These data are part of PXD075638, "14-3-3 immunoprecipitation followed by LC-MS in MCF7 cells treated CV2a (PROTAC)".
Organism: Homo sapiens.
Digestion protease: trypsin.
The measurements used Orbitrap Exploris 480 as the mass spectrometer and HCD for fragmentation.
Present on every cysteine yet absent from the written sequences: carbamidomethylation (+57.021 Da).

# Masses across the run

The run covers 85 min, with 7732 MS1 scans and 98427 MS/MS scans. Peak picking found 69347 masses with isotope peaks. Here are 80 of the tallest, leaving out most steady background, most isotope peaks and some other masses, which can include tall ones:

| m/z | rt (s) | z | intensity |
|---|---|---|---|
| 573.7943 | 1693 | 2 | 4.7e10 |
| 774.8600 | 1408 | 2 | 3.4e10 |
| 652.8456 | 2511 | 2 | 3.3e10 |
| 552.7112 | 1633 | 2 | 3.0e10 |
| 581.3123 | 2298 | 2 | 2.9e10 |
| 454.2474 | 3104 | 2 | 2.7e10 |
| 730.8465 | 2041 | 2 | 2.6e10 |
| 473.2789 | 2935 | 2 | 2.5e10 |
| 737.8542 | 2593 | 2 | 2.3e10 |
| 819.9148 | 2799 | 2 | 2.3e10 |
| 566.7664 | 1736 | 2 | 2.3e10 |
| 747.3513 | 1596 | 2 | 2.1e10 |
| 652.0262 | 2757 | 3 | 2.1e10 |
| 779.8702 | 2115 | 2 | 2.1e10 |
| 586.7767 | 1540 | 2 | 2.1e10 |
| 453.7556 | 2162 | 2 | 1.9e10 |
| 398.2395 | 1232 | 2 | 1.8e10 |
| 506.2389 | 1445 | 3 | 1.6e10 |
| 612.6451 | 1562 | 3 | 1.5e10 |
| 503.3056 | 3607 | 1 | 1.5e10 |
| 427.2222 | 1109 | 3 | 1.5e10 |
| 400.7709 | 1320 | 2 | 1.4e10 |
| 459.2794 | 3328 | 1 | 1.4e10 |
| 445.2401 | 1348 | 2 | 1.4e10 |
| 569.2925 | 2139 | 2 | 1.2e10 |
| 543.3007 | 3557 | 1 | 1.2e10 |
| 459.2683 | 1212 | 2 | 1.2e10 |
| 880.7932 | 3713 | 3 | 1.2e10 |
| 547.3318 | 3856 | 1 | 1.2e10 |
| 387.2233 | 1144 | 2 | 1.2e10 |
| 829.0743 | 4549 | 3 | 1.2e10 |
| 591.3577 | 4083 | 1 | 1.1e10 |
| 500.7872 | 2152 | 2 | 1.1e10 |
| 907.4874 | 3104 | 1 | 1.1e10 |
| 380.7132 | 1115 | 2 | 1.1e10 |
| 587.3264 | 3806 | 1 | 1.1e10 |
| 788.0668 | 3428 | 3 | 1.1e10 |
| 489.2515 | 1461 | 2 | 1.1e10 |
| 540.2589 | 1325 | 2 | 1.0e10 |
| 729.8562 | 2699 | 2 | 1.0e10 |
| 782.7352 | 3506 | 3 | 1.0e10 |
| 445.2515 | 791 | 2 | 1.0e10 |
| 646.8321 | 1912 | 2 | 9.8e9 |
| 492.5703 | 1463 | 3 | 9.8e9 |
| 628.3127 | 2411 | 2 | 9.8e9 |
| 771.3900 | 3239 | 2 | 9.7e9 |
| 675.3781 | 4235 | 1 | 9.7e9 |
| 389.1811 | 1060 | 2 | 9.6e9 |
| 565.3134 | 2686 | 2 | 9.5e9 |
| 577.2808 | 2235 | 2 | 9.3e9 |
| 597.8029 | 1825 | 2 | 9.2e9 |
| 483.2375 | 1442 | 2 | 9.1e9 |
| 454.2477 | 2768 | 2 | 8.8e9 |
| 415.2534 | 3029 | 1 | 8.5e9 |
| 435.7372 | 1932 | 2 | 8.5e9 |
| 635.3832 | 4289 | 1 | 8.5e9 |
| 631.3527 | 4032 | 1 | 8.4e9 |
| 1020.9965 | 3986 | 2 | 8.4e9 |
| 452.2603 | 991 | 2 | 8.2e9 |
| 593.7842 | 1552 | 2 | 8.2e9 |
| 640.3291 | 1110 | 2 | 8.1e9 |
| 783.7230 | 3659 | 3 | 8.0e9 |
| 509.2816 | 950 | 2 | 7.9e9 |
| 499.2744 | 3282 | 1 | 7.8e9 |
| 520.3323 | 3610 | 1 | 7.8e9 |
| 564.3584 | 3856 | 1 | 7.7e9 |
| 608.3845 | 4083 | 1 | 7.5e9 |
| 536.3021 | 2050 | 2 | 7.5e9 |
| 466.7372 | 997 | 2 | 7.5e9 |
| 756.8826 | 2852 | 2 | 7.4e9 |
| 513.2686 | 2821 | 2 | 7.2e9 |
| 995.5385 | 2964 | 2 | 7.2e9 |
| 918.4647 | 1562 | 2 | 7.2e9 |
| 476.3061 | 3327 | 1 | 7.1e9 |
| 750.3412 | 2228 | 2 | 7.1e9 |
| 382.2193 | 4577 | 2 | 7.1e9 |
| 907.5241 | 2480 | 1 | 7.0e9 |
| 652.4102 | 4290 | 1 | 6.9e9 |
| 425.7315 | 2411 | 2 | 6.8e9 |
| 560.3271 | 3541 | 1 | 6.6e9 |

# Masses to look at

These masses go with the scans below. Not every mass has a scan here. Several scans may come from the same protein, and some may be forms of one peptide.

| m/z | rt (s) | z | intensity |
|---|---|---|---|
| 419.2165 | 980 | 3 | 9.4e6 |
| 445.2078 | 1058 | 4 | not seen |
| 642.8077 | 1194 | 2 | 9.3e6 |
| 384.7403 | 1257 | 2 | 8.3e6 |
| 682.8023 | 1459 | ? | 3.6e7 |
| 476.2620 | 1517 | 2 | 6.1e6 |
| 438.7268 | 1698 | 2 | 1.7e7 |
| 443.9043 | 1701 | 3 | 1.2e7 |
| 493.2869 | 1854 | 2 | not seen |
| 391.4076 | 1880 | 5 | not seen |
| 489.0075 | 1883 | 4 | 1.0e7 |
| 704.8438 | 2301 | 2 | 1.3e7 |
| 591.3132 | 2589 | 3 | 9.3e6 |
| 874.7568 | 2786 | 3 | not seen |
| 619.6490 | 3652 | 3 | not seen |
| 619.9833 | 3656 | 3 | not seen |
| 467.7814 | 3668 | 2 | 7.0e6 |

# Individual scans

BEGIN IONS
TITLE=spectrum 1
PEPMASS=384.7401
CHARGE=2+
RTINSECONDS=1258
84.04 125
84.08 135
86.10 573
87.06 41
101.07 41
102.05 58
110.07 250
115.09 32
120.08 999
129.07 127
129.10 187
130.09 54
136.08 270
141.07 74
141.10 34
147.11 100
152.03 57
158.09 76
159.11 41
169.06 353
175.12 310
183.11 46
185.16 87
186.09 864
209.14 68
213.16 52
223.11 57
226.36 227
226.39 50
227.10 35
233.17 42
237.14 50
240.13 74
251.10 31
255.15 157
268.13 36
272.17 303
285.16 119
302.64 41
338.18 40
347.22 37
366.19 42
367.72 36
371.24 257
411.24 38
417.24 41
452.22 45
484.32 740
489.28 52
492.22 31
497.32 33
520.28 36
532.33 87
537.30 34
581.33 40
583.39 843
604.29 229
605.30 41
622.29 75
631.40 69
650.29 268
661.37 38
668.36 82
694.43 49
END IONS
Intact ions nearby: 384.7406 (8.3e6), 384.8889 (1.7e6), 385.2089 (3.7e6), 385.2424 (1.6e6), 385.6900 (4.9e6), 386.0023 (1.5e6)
Rank 1: GQVLVPR
Confidence in the match: almost certain
From: Neurobeachin-like protein 2 (NBEAL2, Q6ZNJ1)
Ion assignments: 175.12 is y1 | 272.17 is y2 | 371.24 is y3 | 484.32 is y4 | 583.39 is y5 | 186.09 is b2 | 285.16 is b3 | 255.15 is y2-NH3 | 694.43 is y6-NH3 | 169.06 is b2-NH3 | 268.13 is b3-NH3 | 158.09 is a2 | 185.16 is internal VL-CO | 213.16 is internal VL | 84.04 is Imm-Q-NH3 | 86.10 is Imm-L/I | 101.07 is Imm-Q

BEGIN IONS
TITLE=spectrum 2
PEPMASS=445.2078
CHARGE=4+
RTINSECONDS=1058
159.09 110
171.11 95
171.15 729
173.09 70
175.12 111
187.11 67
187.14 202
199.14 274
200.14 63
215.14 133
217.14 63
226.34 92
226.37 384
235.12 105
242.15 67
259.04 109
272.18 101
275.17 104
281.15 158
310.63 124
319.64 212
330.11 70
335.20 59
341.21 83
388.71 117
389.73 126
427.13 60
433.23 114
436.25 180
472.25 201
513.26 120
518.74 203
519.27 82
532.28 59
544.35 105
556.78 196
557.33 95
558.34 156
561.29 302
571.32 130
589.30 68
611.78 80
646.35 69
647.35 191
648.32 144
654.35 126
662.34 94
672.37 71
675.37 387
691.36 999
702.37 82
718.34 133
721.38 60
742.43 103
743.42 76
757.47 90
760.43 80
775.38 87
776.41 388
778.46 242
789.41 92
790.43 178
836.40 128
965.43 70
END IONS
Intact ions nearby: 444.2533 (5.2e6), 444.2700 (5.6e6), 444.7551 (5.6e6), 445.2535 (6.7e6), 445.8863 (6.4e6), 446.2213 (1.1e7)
Rank 1: DGPHCVSSCPHGVLGAK
Confidence in the match: highly likely
From: Receptor tyrosine-protein kinase erbB-3 (ERBB3, P21860)
Ion assignments: 275.17 is y3 | 544.35 is y6 | 341.21 is y7(2+) | 778.46 is y8 | 389.73 is y8(2+) | 556.78 is y11(2+) | 200.14 is y2-H2O

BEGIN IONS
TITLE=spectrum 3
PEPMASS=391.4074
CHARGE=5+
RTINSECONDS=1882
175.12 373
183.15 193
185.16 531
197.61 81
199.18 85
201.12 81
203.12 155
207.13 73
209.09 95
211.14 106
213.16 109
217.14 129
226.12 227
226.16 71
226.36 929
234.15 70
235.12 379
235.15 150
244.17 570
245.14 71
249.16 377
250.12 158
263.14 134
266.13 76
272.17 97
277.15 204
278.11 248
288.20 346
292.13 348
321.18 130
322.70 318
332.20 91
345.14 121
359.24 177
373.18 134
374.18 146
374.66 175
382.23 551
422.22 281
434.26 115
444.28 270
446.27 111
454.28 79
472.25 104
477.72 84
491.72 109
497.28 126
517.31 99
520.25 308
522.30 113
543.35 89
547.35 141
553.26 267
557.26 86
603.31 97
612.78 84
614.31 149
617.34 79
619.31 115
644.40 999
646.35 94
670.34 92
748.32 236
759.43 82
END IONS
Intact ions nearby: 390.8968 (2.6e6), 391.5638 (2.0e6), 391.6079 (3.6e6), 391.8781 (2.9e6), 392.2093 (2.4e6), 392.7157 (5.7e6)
Rank 1: LVPNHHFDPHLEASALR
Confidence in the match: almost certain
From: Neurobeachin-like protein 2 (NBEAL2, Q6ZNJ1)
Ion assignments: 175.12 is y1 | 288.20 is y2 | 359.24 is y3 | 446.27 is y4 | 517.31 is y5 | 646.35 is y6 | 759.43 is y7 | 497.28 is y9(2+) | 213.16 is b2 | 185.16 is a2

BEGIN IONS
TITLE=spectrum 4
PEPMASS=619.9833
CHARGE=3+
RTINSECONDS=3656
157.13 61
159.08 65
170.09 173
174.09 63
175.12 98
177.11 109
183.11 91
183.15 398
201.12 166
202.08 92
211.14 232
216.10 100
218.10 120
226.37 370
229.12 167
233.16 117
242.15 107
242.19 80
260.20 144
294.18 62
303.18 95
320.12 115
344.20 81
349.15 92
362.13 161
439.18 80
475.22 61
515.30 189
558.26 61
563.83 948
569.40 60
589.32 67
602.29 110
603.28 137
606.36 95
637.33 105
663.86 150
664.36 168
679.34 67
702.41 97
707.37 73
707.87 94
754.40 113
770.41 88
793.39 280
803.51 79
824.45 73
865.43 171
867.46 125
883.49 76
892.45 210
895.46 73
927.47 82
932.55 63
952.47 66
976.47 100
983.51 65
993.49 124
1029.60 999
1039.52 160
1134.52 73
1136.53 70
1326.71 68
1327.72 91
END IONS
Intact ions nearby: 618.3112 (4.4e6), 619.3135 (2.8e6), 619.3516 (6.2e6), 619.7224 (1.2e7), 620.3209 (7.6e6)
Rank 1: LDTNSPSIFQHLDELK picked at isotope +1
Confidence in the match: about even
Competing matches: LDTN(+0.98)SPSIFQHLDELK (less likely)
From: Neurobeachin-like protein 2 (NBEAL2, Q6ZNJ1), if the peptide is right
Ion assignments, assuming the first: 260.20 is y2 | 754.40 is y6 | 1326.71 is y11 | 663.86 is y11(2+) | 707.37 is y12(2+) | 229.12 is b2 | 242.19 is y2-H2O | 865.43 is y7-NH3 | 201.12 is a2 | 664.36 is y11(2+) M+1 | 1327.72 is y11 M+1

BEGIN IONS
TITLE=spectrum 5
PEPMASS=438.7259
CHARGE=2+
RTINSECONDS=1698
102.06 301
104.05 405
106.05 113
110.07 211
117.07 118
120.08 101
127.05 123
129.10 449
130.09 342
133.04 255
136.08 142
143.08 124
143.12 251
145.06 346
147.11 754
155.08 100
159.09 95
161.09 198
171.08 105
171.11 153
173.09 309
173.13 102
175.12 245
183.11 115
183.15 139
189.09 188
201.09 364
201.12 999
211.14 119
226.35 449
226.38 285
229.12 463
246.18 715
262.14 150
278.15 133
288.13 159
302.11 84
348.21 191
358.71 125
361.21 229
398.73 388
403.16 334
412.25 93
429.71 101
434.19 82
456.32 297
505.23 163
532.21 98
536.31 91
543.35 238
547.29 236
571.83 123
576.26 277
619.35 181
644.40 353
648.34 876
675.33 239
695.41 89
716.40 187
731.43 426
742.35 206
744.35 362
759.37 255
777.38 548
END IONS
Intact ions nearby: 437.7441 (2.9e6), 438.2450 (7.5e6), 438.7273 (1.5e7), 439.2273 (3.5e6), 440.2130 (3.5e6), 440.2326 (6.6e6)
Rank 1: VETWDVK
Confidence in the match: almost certain
From: Neurobeachin-like protein 2 (NBEAL2, Q6ZNJ1)
Ion assignments: 147.11 is y1 | 246.18 is y2 | 361.21 is y3 | 547.29 is y4 | 648.34 is y5 | 777.38 is y6 | 229.12 is b2 | 129.10 is y1-H2O | 130.09 is y1-NH3 | 759.37 is y6-H2O | 201.12 is a2 | 403.16 is internal TWD | 532.21 is internal ETWD | 102.06 is Imm-E | 159.09 is Imm-W

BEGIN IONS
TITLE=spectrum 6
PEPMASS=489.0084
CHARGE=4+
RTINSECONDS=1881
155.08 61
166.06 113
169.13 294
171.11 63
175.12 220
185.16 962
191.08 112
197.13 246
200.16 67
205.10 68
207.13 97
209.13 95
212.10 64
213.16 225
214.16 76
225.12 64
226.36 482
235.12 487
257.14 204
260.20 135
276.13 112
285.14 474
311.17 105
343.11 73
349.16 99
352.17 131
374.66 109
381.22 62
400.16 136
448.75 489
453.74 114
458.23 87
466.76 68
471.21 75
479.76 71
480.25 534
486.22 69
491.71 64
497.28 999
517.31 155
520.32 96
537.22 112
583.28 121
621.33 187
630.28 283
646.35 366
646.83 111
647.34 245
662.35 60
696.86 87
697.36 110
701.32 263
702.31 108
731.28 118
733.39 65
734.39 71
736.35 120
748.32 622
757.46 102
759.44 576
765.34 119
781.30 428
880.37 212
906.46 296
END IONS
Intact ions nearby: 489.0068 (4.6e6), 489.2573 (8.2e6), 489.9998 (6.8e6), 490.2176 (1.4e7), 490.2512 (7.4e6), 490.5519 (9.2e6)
The same neutral mass as scan 3, in a different charge state and at about the same time. Recurring here: that scan's b2, y1, y5, y6, y7 and y9(2+).
Rank 1: LVPNHHFDPHLEASALR
Confidence in the match: almost certain
From: Neurobeachin-like protein 2 (NBEAL2, Q6ZNJ1)
Ion assignments: 175.12 is y1 | 517.31 is y5 | 646.35 is y6 | 759.44 is y7 | 448.75 is y8(2+) | 497.28 is y9(2+) | 696.86 is y12(2+) | 213.16 is b2 | 185.16 is a2 | 349.16 is internal PNH | 400.16 is internal HFD | 486.22 is internal PNHH | 537.22 is internal HHFD | 748.32 is internal PNHHFD | 697.36 is y12(2+) M+1

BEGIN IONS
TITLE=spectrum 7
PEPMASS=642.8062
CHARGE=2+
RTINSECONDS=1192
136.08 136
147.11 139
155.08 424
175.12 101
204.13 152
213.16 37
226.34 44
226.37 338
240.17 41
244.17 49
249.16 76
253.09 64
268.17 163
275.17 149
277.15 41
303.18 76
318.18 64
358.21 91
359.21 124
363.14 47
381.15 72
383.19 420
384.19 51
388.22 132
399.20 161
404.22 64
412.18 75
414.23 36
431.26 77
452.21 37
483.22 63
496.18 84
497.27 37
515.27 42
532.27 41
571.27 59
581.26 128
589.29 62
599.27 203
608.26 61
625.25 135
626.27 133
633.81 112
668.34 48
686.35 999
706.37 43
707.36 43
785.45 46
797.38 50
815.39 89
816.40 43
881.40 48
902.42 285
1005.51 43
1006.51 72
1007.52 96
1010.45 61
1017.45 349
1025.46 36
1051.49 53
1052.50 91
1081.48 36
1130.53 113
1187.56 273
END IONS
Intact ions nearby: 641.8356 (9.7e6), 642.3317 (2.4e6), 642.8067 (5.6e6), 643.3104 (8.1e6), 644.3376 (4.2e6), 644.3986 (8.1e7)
Rank 1: PGLDSEPGGAEAGK
Confidence in the match: almost certain
From: Neurobeachin-like protein 2 (NBEAL2, Q6ZNJ1)
Ion assignments: 147.11 is y1 | 204.13 is y2 | 275.17 is y3 | 404.22 is y4 | 532.27 is y6 | 589.29 is y7 | 686.35 is y8 | 815.39 is y9 | 902.42 is y10 | 1017.45 is y11 | 1130.53 is y12 | 1187.56 is y13 | 155.08 is b2 | 268.17 is b3 | 383.19 is b4 | 599.27 is b6 | 881.40 is b10 | 1010.45 is b11 | 1081.48 is b12 | 668.34 is y8-H2O | 797.38 is y9-H2O | 452.21 is b5-H2O | 581.26 is b6-H2O | 240.17 is a3 | 633.81 is parent-H2O(2+) | 412.18 is internal PGGAE | 483.22 is internal PGGAEA

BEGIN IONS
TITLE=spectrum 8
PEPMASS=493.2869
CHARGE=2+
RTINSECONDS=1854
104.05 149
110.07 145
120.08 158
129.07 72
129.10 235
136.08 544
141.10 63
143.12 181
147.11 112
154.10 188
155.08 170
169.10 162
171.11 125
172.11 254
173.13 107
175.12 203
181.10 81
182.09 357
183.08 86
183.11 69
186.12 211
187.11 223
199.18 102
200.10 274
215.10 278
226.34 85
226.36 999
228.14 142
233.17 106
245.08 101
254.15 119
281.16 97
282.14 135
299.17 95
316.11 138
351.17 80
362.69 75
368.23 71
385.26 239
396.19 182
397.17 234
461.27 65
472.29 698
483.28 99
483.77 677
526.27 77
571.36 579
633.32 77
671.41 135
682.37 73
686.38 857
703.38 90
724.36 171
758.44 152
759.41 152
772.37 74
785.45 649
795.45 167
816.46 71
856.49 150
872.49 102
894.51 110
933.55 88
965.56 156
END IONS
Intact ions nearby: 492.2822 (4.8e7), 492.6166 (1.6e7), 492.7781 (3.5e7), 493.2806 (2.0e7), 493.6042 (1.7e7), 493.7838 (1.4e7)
Rank 1: LNSPLLSNK
Confidence in the match: highly likely
From: Nuclear receptor-interacting protein 1 (NRIP1, P48552)
Ion assignments: 147.11 is y1 | 461.27 is y4 | 671.41 is y6 | 758.44 is y7 | 872.49 is y8 | 228.14 is b2 | 129.10 is y1-H2O

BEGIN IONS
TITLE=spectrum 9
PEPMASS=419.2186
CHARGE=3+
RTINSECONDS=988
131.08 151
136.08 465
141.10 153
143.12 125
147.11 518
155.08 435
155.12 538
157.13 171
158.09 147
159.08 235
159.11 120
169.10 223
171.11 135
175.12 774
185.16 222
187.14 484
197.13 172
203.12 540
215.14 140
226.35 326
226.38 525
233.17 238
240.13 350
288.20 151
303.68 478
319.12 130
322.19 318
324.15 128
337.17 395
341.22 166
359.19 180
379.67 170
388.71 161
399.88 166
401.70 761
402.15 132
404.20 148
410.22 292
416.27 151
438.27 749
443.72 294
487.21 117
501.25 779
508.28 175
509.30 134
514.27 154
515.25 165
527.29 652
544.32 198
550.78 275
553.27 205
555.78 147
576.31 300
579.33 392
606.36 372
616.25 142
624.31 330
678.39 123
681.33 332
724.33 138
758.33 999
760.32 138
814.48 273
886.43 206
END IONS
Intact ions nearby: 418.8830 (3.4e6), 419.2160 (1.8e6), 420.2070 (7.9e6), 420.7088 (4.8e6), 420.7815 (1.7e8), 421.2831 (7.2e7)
Rank 1: VAGNTAYYQLR
Confidence in the match: highly likely
From: A disintegrin and metalloproteinase with thrombospondin motifs 9 (ADAMTS9, Q9P2N4)
Ion assignments: 175.12 is y1 | 288.20 is y2 | 416.27 is y3 | 579.33 is y4 | 171.11 is b2 | 514.27 is b6 | 158.09 is y1-NH3 | 143.12 is a2 | 136.08 is Imm-Y
Another precursor seems to contribute: GPTIKPCPPCK, charge 3, m/z 418.88; its peaks: 147.11 is y1 | 155.08 is b2 | 404.20 is y3 | 501.25 is y4 | 758.33 is y6 | 886.43 is y7

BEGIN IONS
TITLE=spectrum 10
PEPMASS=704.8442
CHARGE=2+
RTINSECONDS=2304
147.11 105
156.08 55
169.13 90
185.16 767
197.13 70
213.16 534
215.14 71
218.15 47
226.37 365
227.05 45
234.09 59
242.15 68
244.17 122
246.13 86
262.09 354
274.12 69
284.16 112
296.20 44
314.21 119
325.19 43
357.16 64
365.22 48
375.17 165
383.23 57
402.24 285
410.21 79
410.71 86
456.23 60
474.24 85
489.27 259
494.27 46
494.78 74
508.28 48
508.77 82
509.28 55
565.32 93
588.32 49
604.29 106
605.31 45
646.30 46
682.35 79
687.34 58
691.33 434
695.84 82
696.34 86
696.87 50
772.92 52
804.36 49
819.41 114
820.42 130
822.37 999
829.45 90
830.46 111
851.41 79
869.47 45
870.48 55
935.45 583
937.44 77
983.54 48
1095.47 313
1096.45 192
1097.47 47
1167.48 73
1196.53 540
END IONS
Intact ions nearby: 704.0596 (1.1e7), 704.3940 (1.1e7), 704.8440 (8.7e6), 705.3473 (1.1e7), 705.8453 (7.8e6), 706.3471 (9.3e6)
Rank 1: VLTCIMSDSPSAK
Confidence in the match: almost certain
From: Neurobeachin-like protein 2 (NBEAL2, Q6ZNJ1)
Ion assignments: 147.11 is y1 | 218.15 is y2 | 402.24 is y4 | 489.27 is y5 | 604.29 is y6 | 691.33 is y7 | 822.37 is y8 | 935.45 is y9 | 1095.47 is y10 | 1196.53 is y11 | 213.16 is b2 | 314.21 is b3 | 474.24 is b4 | 804.36 is y8-H2O | 646.30 is y12-H2O(2+) | 296.20 is b3-H2O | 456.23 is b4-H2O | 185.16 is a2 | 695.84 is parent-H2O(2+) | 197.13 is internal LT-H2O | 215.14 is internal LT | 234.09 is internal TC-CO | 246.13 is internal CI-CO | 262.09 is internal TC | 274.12 is internal CI | 357.16 is internal LTC-H2O | 375.17 is internal LTC | 696.34 is parent-H2O(2+) M+1

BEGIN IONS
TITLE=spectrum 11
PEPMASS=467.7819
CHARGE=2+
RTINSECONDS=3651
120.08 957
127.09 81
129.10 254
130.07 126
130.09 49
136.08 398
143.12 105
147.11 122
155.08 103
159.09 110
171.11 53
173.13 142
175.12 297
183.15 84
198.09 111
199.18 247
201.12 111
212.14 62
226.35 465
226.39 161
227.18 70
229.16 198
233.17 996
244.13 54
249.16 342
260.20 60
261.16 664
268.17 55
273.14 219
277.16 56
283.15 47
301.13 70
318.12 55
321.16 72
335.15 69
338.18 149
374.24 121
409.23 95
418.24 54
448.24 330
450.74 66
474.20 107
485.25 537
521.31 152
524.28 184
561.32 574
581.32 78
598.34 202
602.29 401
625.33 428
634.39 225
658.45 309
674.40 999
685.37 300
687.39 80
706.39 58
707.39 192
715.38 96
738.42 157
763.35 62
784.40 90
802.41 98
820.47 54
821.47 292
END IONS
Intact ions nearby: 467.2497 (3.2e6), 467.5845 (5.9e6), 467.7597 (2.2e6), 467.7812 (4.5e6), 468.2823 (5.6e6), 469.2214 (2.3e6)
Rank 1: LFIILCR
Confidence in the match: almost certain
From: Neurobeachin-like protein 2 (NBEAL2, Q6ZNJ1)
Ion assignments: 175.12 is y1 | 335.15 is y2 | 448.24 is y3 | 561.32 is y4 | 674.40 is y5 | 821.47 is y6 | 261.16 is b2 | 374.24 is b3 | 318.12 is y2-NH3 | 233.17 is a2 | 120.08 is Imm-F
Another precursor seems to contribute: KPGGFDISLFYR, charge 3, m/z 467.25; its peaks: 338.18 is y2 | 485.25 is y3 | 598.34 is y4 | 602.29 is b6 | 685.37 is y5 | 715.38 is b7 | 802.41 is b8

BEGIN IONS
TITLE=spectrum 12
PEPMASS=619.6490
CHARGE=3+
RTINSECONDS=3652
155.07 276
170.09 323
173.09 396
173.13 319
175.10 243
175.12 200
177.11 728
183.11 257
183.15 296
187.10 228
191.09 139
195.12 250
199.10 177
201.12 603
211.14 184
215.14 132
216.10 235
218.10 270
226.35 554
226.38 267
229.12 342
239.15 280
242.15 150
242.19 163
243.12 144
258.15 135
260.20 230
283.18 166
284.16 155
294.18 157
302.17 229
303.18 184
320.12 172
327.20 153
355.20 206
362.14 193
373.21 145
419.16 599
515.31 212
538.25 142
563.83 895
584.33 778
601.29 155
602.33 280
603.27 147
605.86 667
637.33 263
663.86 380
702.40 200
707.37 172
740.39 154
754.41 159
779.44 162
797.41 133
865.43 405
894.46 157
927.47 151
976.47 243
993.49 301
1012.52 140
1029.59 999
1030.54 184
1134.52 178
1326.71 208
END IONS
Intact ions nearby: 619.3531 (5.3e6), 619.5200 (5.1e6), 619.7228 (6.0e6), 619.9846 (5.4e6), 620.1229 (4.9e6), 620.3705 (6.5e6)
Rank 1: LDTNSPSIFQHLDELK
Confidence in the match: highly likely
From: Neurobeachin-like protein 2 (NBEAL2, Q6ZNJ1)
Ion assignments: 260.20 is y2 | 195.12 is y3(2+) | 754.41 is y6 | 1326.71 is y11 | 663.86 is y11(2+) | 707.37 is y12(2+) | 229.12 is b2 | 242.19 is y2-H2O | 865.43 is y7-NH3 | 1012.52 is y8-NH3 | 201.12 is a2 | 302.17 is a3

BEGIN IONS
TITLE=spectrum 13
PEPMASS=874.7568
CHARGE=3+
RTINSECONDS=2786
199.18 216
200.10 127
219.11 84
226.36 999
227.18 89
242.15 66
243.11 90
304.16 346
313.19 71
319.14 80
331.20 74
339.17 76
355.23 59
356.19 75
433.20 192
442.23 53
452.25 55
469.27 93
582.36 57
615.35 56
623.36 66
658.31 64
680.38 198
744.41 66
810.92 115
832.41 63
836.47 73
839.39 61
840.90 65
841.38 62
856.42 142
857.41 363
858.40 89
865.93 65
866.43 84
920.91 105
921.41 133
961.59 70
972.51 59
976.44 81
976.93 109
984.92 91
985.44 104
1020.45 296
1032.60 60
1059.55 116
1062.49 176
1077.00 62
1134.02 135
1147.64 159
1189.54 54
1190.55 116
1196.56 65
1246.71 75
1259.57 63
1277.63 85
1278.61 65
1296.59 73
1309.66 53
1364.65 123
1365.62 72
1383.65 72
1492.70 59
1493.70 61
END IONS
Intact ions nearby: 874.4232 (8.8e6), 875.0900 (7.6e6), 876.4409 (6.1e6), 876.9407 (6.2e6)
Rank 1: LLQNLAQCGMQSSMSVEEQRPSK picked at isotope +1
Confidence in the match: almost certain
From: Nuclear receptor-interacting protein 1 (NRIP1, P48552)
Ion assignments: 331.20 is y3 | 615.35 is y5 | 744.41 is y6 | 972.51 is y8 | 1059.55 is y9 | 1277.63 is y11 | 1364.65 is y12 | 1492.70 is y13 | 840.90 is y15(2+) | 920.91 is y16(2+) | 984.92 is y17(2+) | 1020.45 is y18(2+) | 1077.00 is y19(2+) | 1134.02 is y20(2+) | 227.18 is b2 | 355.23 is b3 | 469.27 is b4 | 582.36 is b5 | 313.19 is y3-H2O | 856.42 is y7-NH3 | 976.44 is y17-NH3(2+) | 1189.54 is y21-NH3(2+) | 452.25 is b4-NH3 | 199.18 is a2 | 356.19 is internal LQN | 921.41 is y16(2+) M+1 | 1493.70 is y13 M+1

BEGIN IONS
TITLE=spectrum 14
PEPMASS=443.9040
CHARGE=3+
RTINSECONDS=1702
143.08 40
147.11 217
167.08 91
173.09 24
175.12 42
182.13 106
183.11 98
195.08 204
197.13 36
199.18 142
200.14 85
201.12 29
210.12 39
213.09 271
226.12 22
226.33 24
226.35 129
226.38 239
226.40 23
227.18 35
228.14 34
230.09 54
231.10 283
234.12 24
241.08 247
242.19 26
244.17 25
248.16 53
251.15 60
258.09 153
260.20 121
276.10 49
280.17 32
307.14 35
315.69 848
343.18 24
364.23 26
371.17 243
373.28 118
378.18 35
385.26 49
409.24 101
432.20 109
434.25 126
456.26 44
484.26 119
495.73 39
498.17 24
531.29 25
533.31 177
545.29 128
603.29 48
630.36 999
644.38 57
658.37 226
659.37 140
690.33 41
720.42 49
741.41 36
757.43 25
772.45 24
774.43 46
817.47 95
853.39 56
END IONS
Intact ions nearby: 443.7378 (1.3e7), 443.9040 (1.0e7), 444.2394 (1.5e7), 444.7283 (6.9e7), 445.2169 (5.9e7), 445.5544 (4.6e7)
Rank 1: LLLHYSPQACK
Confidence in the match: highly likely
From: Neurobeachin-like protein 2 (NBEAL2, Q6ZNJ1)
Ion assignments: 147.11 is y1 | 307.14 is y2 | 378.18 is y3 | 603.29 is y5 | 690.33 is y6 | 853.39 is y7 | 495.73 is y8(2+) | 227.18 is b2 | 199.18 is a2

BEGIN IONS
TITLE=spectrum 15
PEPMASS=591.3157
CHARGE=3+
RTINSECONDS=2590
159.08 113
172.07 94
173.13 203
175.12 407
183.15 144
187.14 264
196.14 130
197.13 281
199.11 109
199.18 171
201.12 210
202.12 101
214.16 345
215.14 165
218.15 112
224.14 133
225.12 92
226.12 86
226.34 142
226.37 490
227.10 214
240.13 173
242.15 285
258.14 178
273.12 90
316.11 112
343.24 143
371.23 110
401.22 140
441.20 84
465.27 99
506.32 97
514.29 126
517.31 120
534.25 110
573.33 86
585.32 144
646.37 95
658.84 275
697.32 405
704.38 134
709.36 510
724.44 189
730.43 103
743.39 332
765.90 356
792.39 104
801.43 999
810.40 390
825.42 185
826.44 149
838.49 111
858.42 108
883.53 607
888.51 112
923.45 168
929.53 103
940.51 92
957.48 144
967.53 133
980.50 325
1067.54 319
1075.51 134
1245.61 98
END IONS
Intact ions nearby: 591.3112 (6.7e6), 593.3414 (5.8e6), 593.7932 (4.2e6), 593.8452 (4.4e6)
Rank 1: QLLTGNTDKPIGMIDR
Confidence in the match: almost certain
From: Nuclear receptor-interacting protein 1 (NRIP1, P48552)
Ion assignments: 175.12 is y1 | 202.12 is y3(2+) | 704.38 is y6 | 801.43 is y7 | 401.22 is y7(2+) | 929.53 is y8 | 465.27 is y8(2+) | 658.84 is y12(2+) | 709.36 is y13(2+) | 765.90 is y14(2+) | 242.15 is b2 | 273.12 is y2-NH3 | 224.14 is b2-H2O | 225.12 is b2-NH3 | 825.42 is b8-H2O | 214.16 is a2 | 585.32 is parent-H2O(3+)

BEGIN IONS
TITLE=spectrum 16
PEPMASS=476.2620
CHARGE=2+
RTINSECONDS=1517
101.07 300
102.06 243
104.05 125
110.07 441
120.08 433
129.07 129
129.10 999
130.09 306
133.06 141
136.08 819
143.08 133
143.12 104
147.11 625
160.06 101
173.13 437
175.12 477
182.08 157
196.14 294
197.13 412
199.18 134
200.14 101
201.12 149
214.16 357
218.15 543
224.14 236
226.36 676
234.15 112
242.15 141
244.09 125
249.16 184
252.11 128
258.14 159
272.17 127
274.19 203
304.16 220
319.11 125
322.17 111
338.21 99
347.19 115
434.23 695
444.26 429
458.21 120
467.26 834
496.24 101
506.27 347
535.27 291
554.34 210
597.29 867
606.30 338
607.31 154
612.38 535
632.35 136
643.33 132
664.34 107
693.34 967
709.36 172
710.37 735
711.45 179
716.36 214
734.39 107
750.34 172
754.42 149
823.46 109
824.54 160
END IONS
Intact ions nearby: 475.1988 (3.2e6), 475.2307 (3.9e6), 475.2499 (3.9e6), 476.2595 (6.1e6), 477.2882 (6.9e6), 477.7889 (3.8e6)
Rank 1: QLLYSEAK
Confidence in the match: almost certain
From: Receptor tyrosine-protein kinase erbB-3 (ERBB3, P21860)
Ion assignments: 147.11 is y1 | 218.15 is y2 | 347.19 is y3 | 434.23 is y4 | 597.29 is y5 | 710.37 is y6 | 823.46 is y7 | 242.15 is b2 | 129.10 is y1-H2O | 130.09 is y1-NH3 | 200.14 is y2-H2O | 201.12 is y2-NH3 | 224.14 is b2-H2O | 338.21 is b3-NH3 | 716.36 is b6-H2O | 101.07 is a1 | 214.16 is a2 | 467.26 is parent-H2O(2+) | 102.06 is Imm-E | 136.08 is Imm-Y

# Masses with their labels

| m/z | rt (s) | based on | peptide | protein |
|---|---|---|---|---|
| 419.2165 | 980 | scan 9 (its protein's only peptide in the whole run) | VAGNTAYYQLR | ADAMTS9 (rests on one peptide) |
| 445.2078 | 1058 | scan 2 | DGPHCVSSCPHGVLGAK | ERBB3 |
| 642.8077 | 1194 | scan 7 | PGLDSEPGGAEAGK | NBEAL2 |
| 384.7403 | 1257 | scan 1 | GQVLVPR | NBEAL2 |
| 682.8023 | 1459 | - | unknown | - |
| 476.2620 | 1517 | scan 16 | QLLYSEAK | ERBB3 |
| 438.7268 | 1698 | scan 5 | VETWDVK | NBEAL2 |
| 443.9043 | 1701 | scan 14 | LLLHYSPQACK | NBEAL2 |
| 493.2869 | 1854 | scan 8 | LNSPLLSNK | NRIP1 |
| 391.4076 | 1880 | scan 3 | LVPNHHFDPHLEASALR | NBEAL2 |
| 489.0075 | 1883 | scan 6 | LVPNHHFDPHLEASALR | NBEAL2 |
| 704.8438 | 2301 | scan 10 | VLTCIMSDSPSAK | NBEAL2 |
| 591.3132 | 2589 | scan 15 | QLLTGNTDKPIGMIDR | NRIP1 |
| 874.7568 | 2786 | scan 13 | LLQNLAQCGMQSSMSVEEQRPSK picked at isotope +1 | NRIP1 |
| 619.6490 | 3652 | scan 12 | LDTNSPSIFQHLDELK | NBEAL2 |
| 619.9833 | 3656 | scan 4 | LDTNSPSIFQHLDELK picked at isotope +1 (only a guess) | NBEAL2, if the peptide is right |
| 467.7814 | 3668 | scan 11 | LFIILCR | NBEAL2 |

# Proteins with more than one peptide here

- Scans 1, 3, 5, 6, 7, 10, 11, 12 and 14: 8 peptides of Neurobeachin-like protein 2 (NBEAL2, Q6ZNJ1). These scans cover residues 84-90, 100-106, 387-399, 541-554, 845-855, 877-883, 1842-1858 and 2358-2373 of its 2754 residues. Scan 4 may belong here too.
- Scans 2 and 16: 2 peptides of Receptor tyrosine-protein kinase erbB-3 (ERBB3, P21860). These scans cover residues 581-597 and 865-872 of its 1342 residues.
- Scans 8, 13 and 15: 3 peptides of Nuclear receptor-interacting protein 1 (NRIP1, P48552). These scans cover residues 630-677 of its 1158 residues.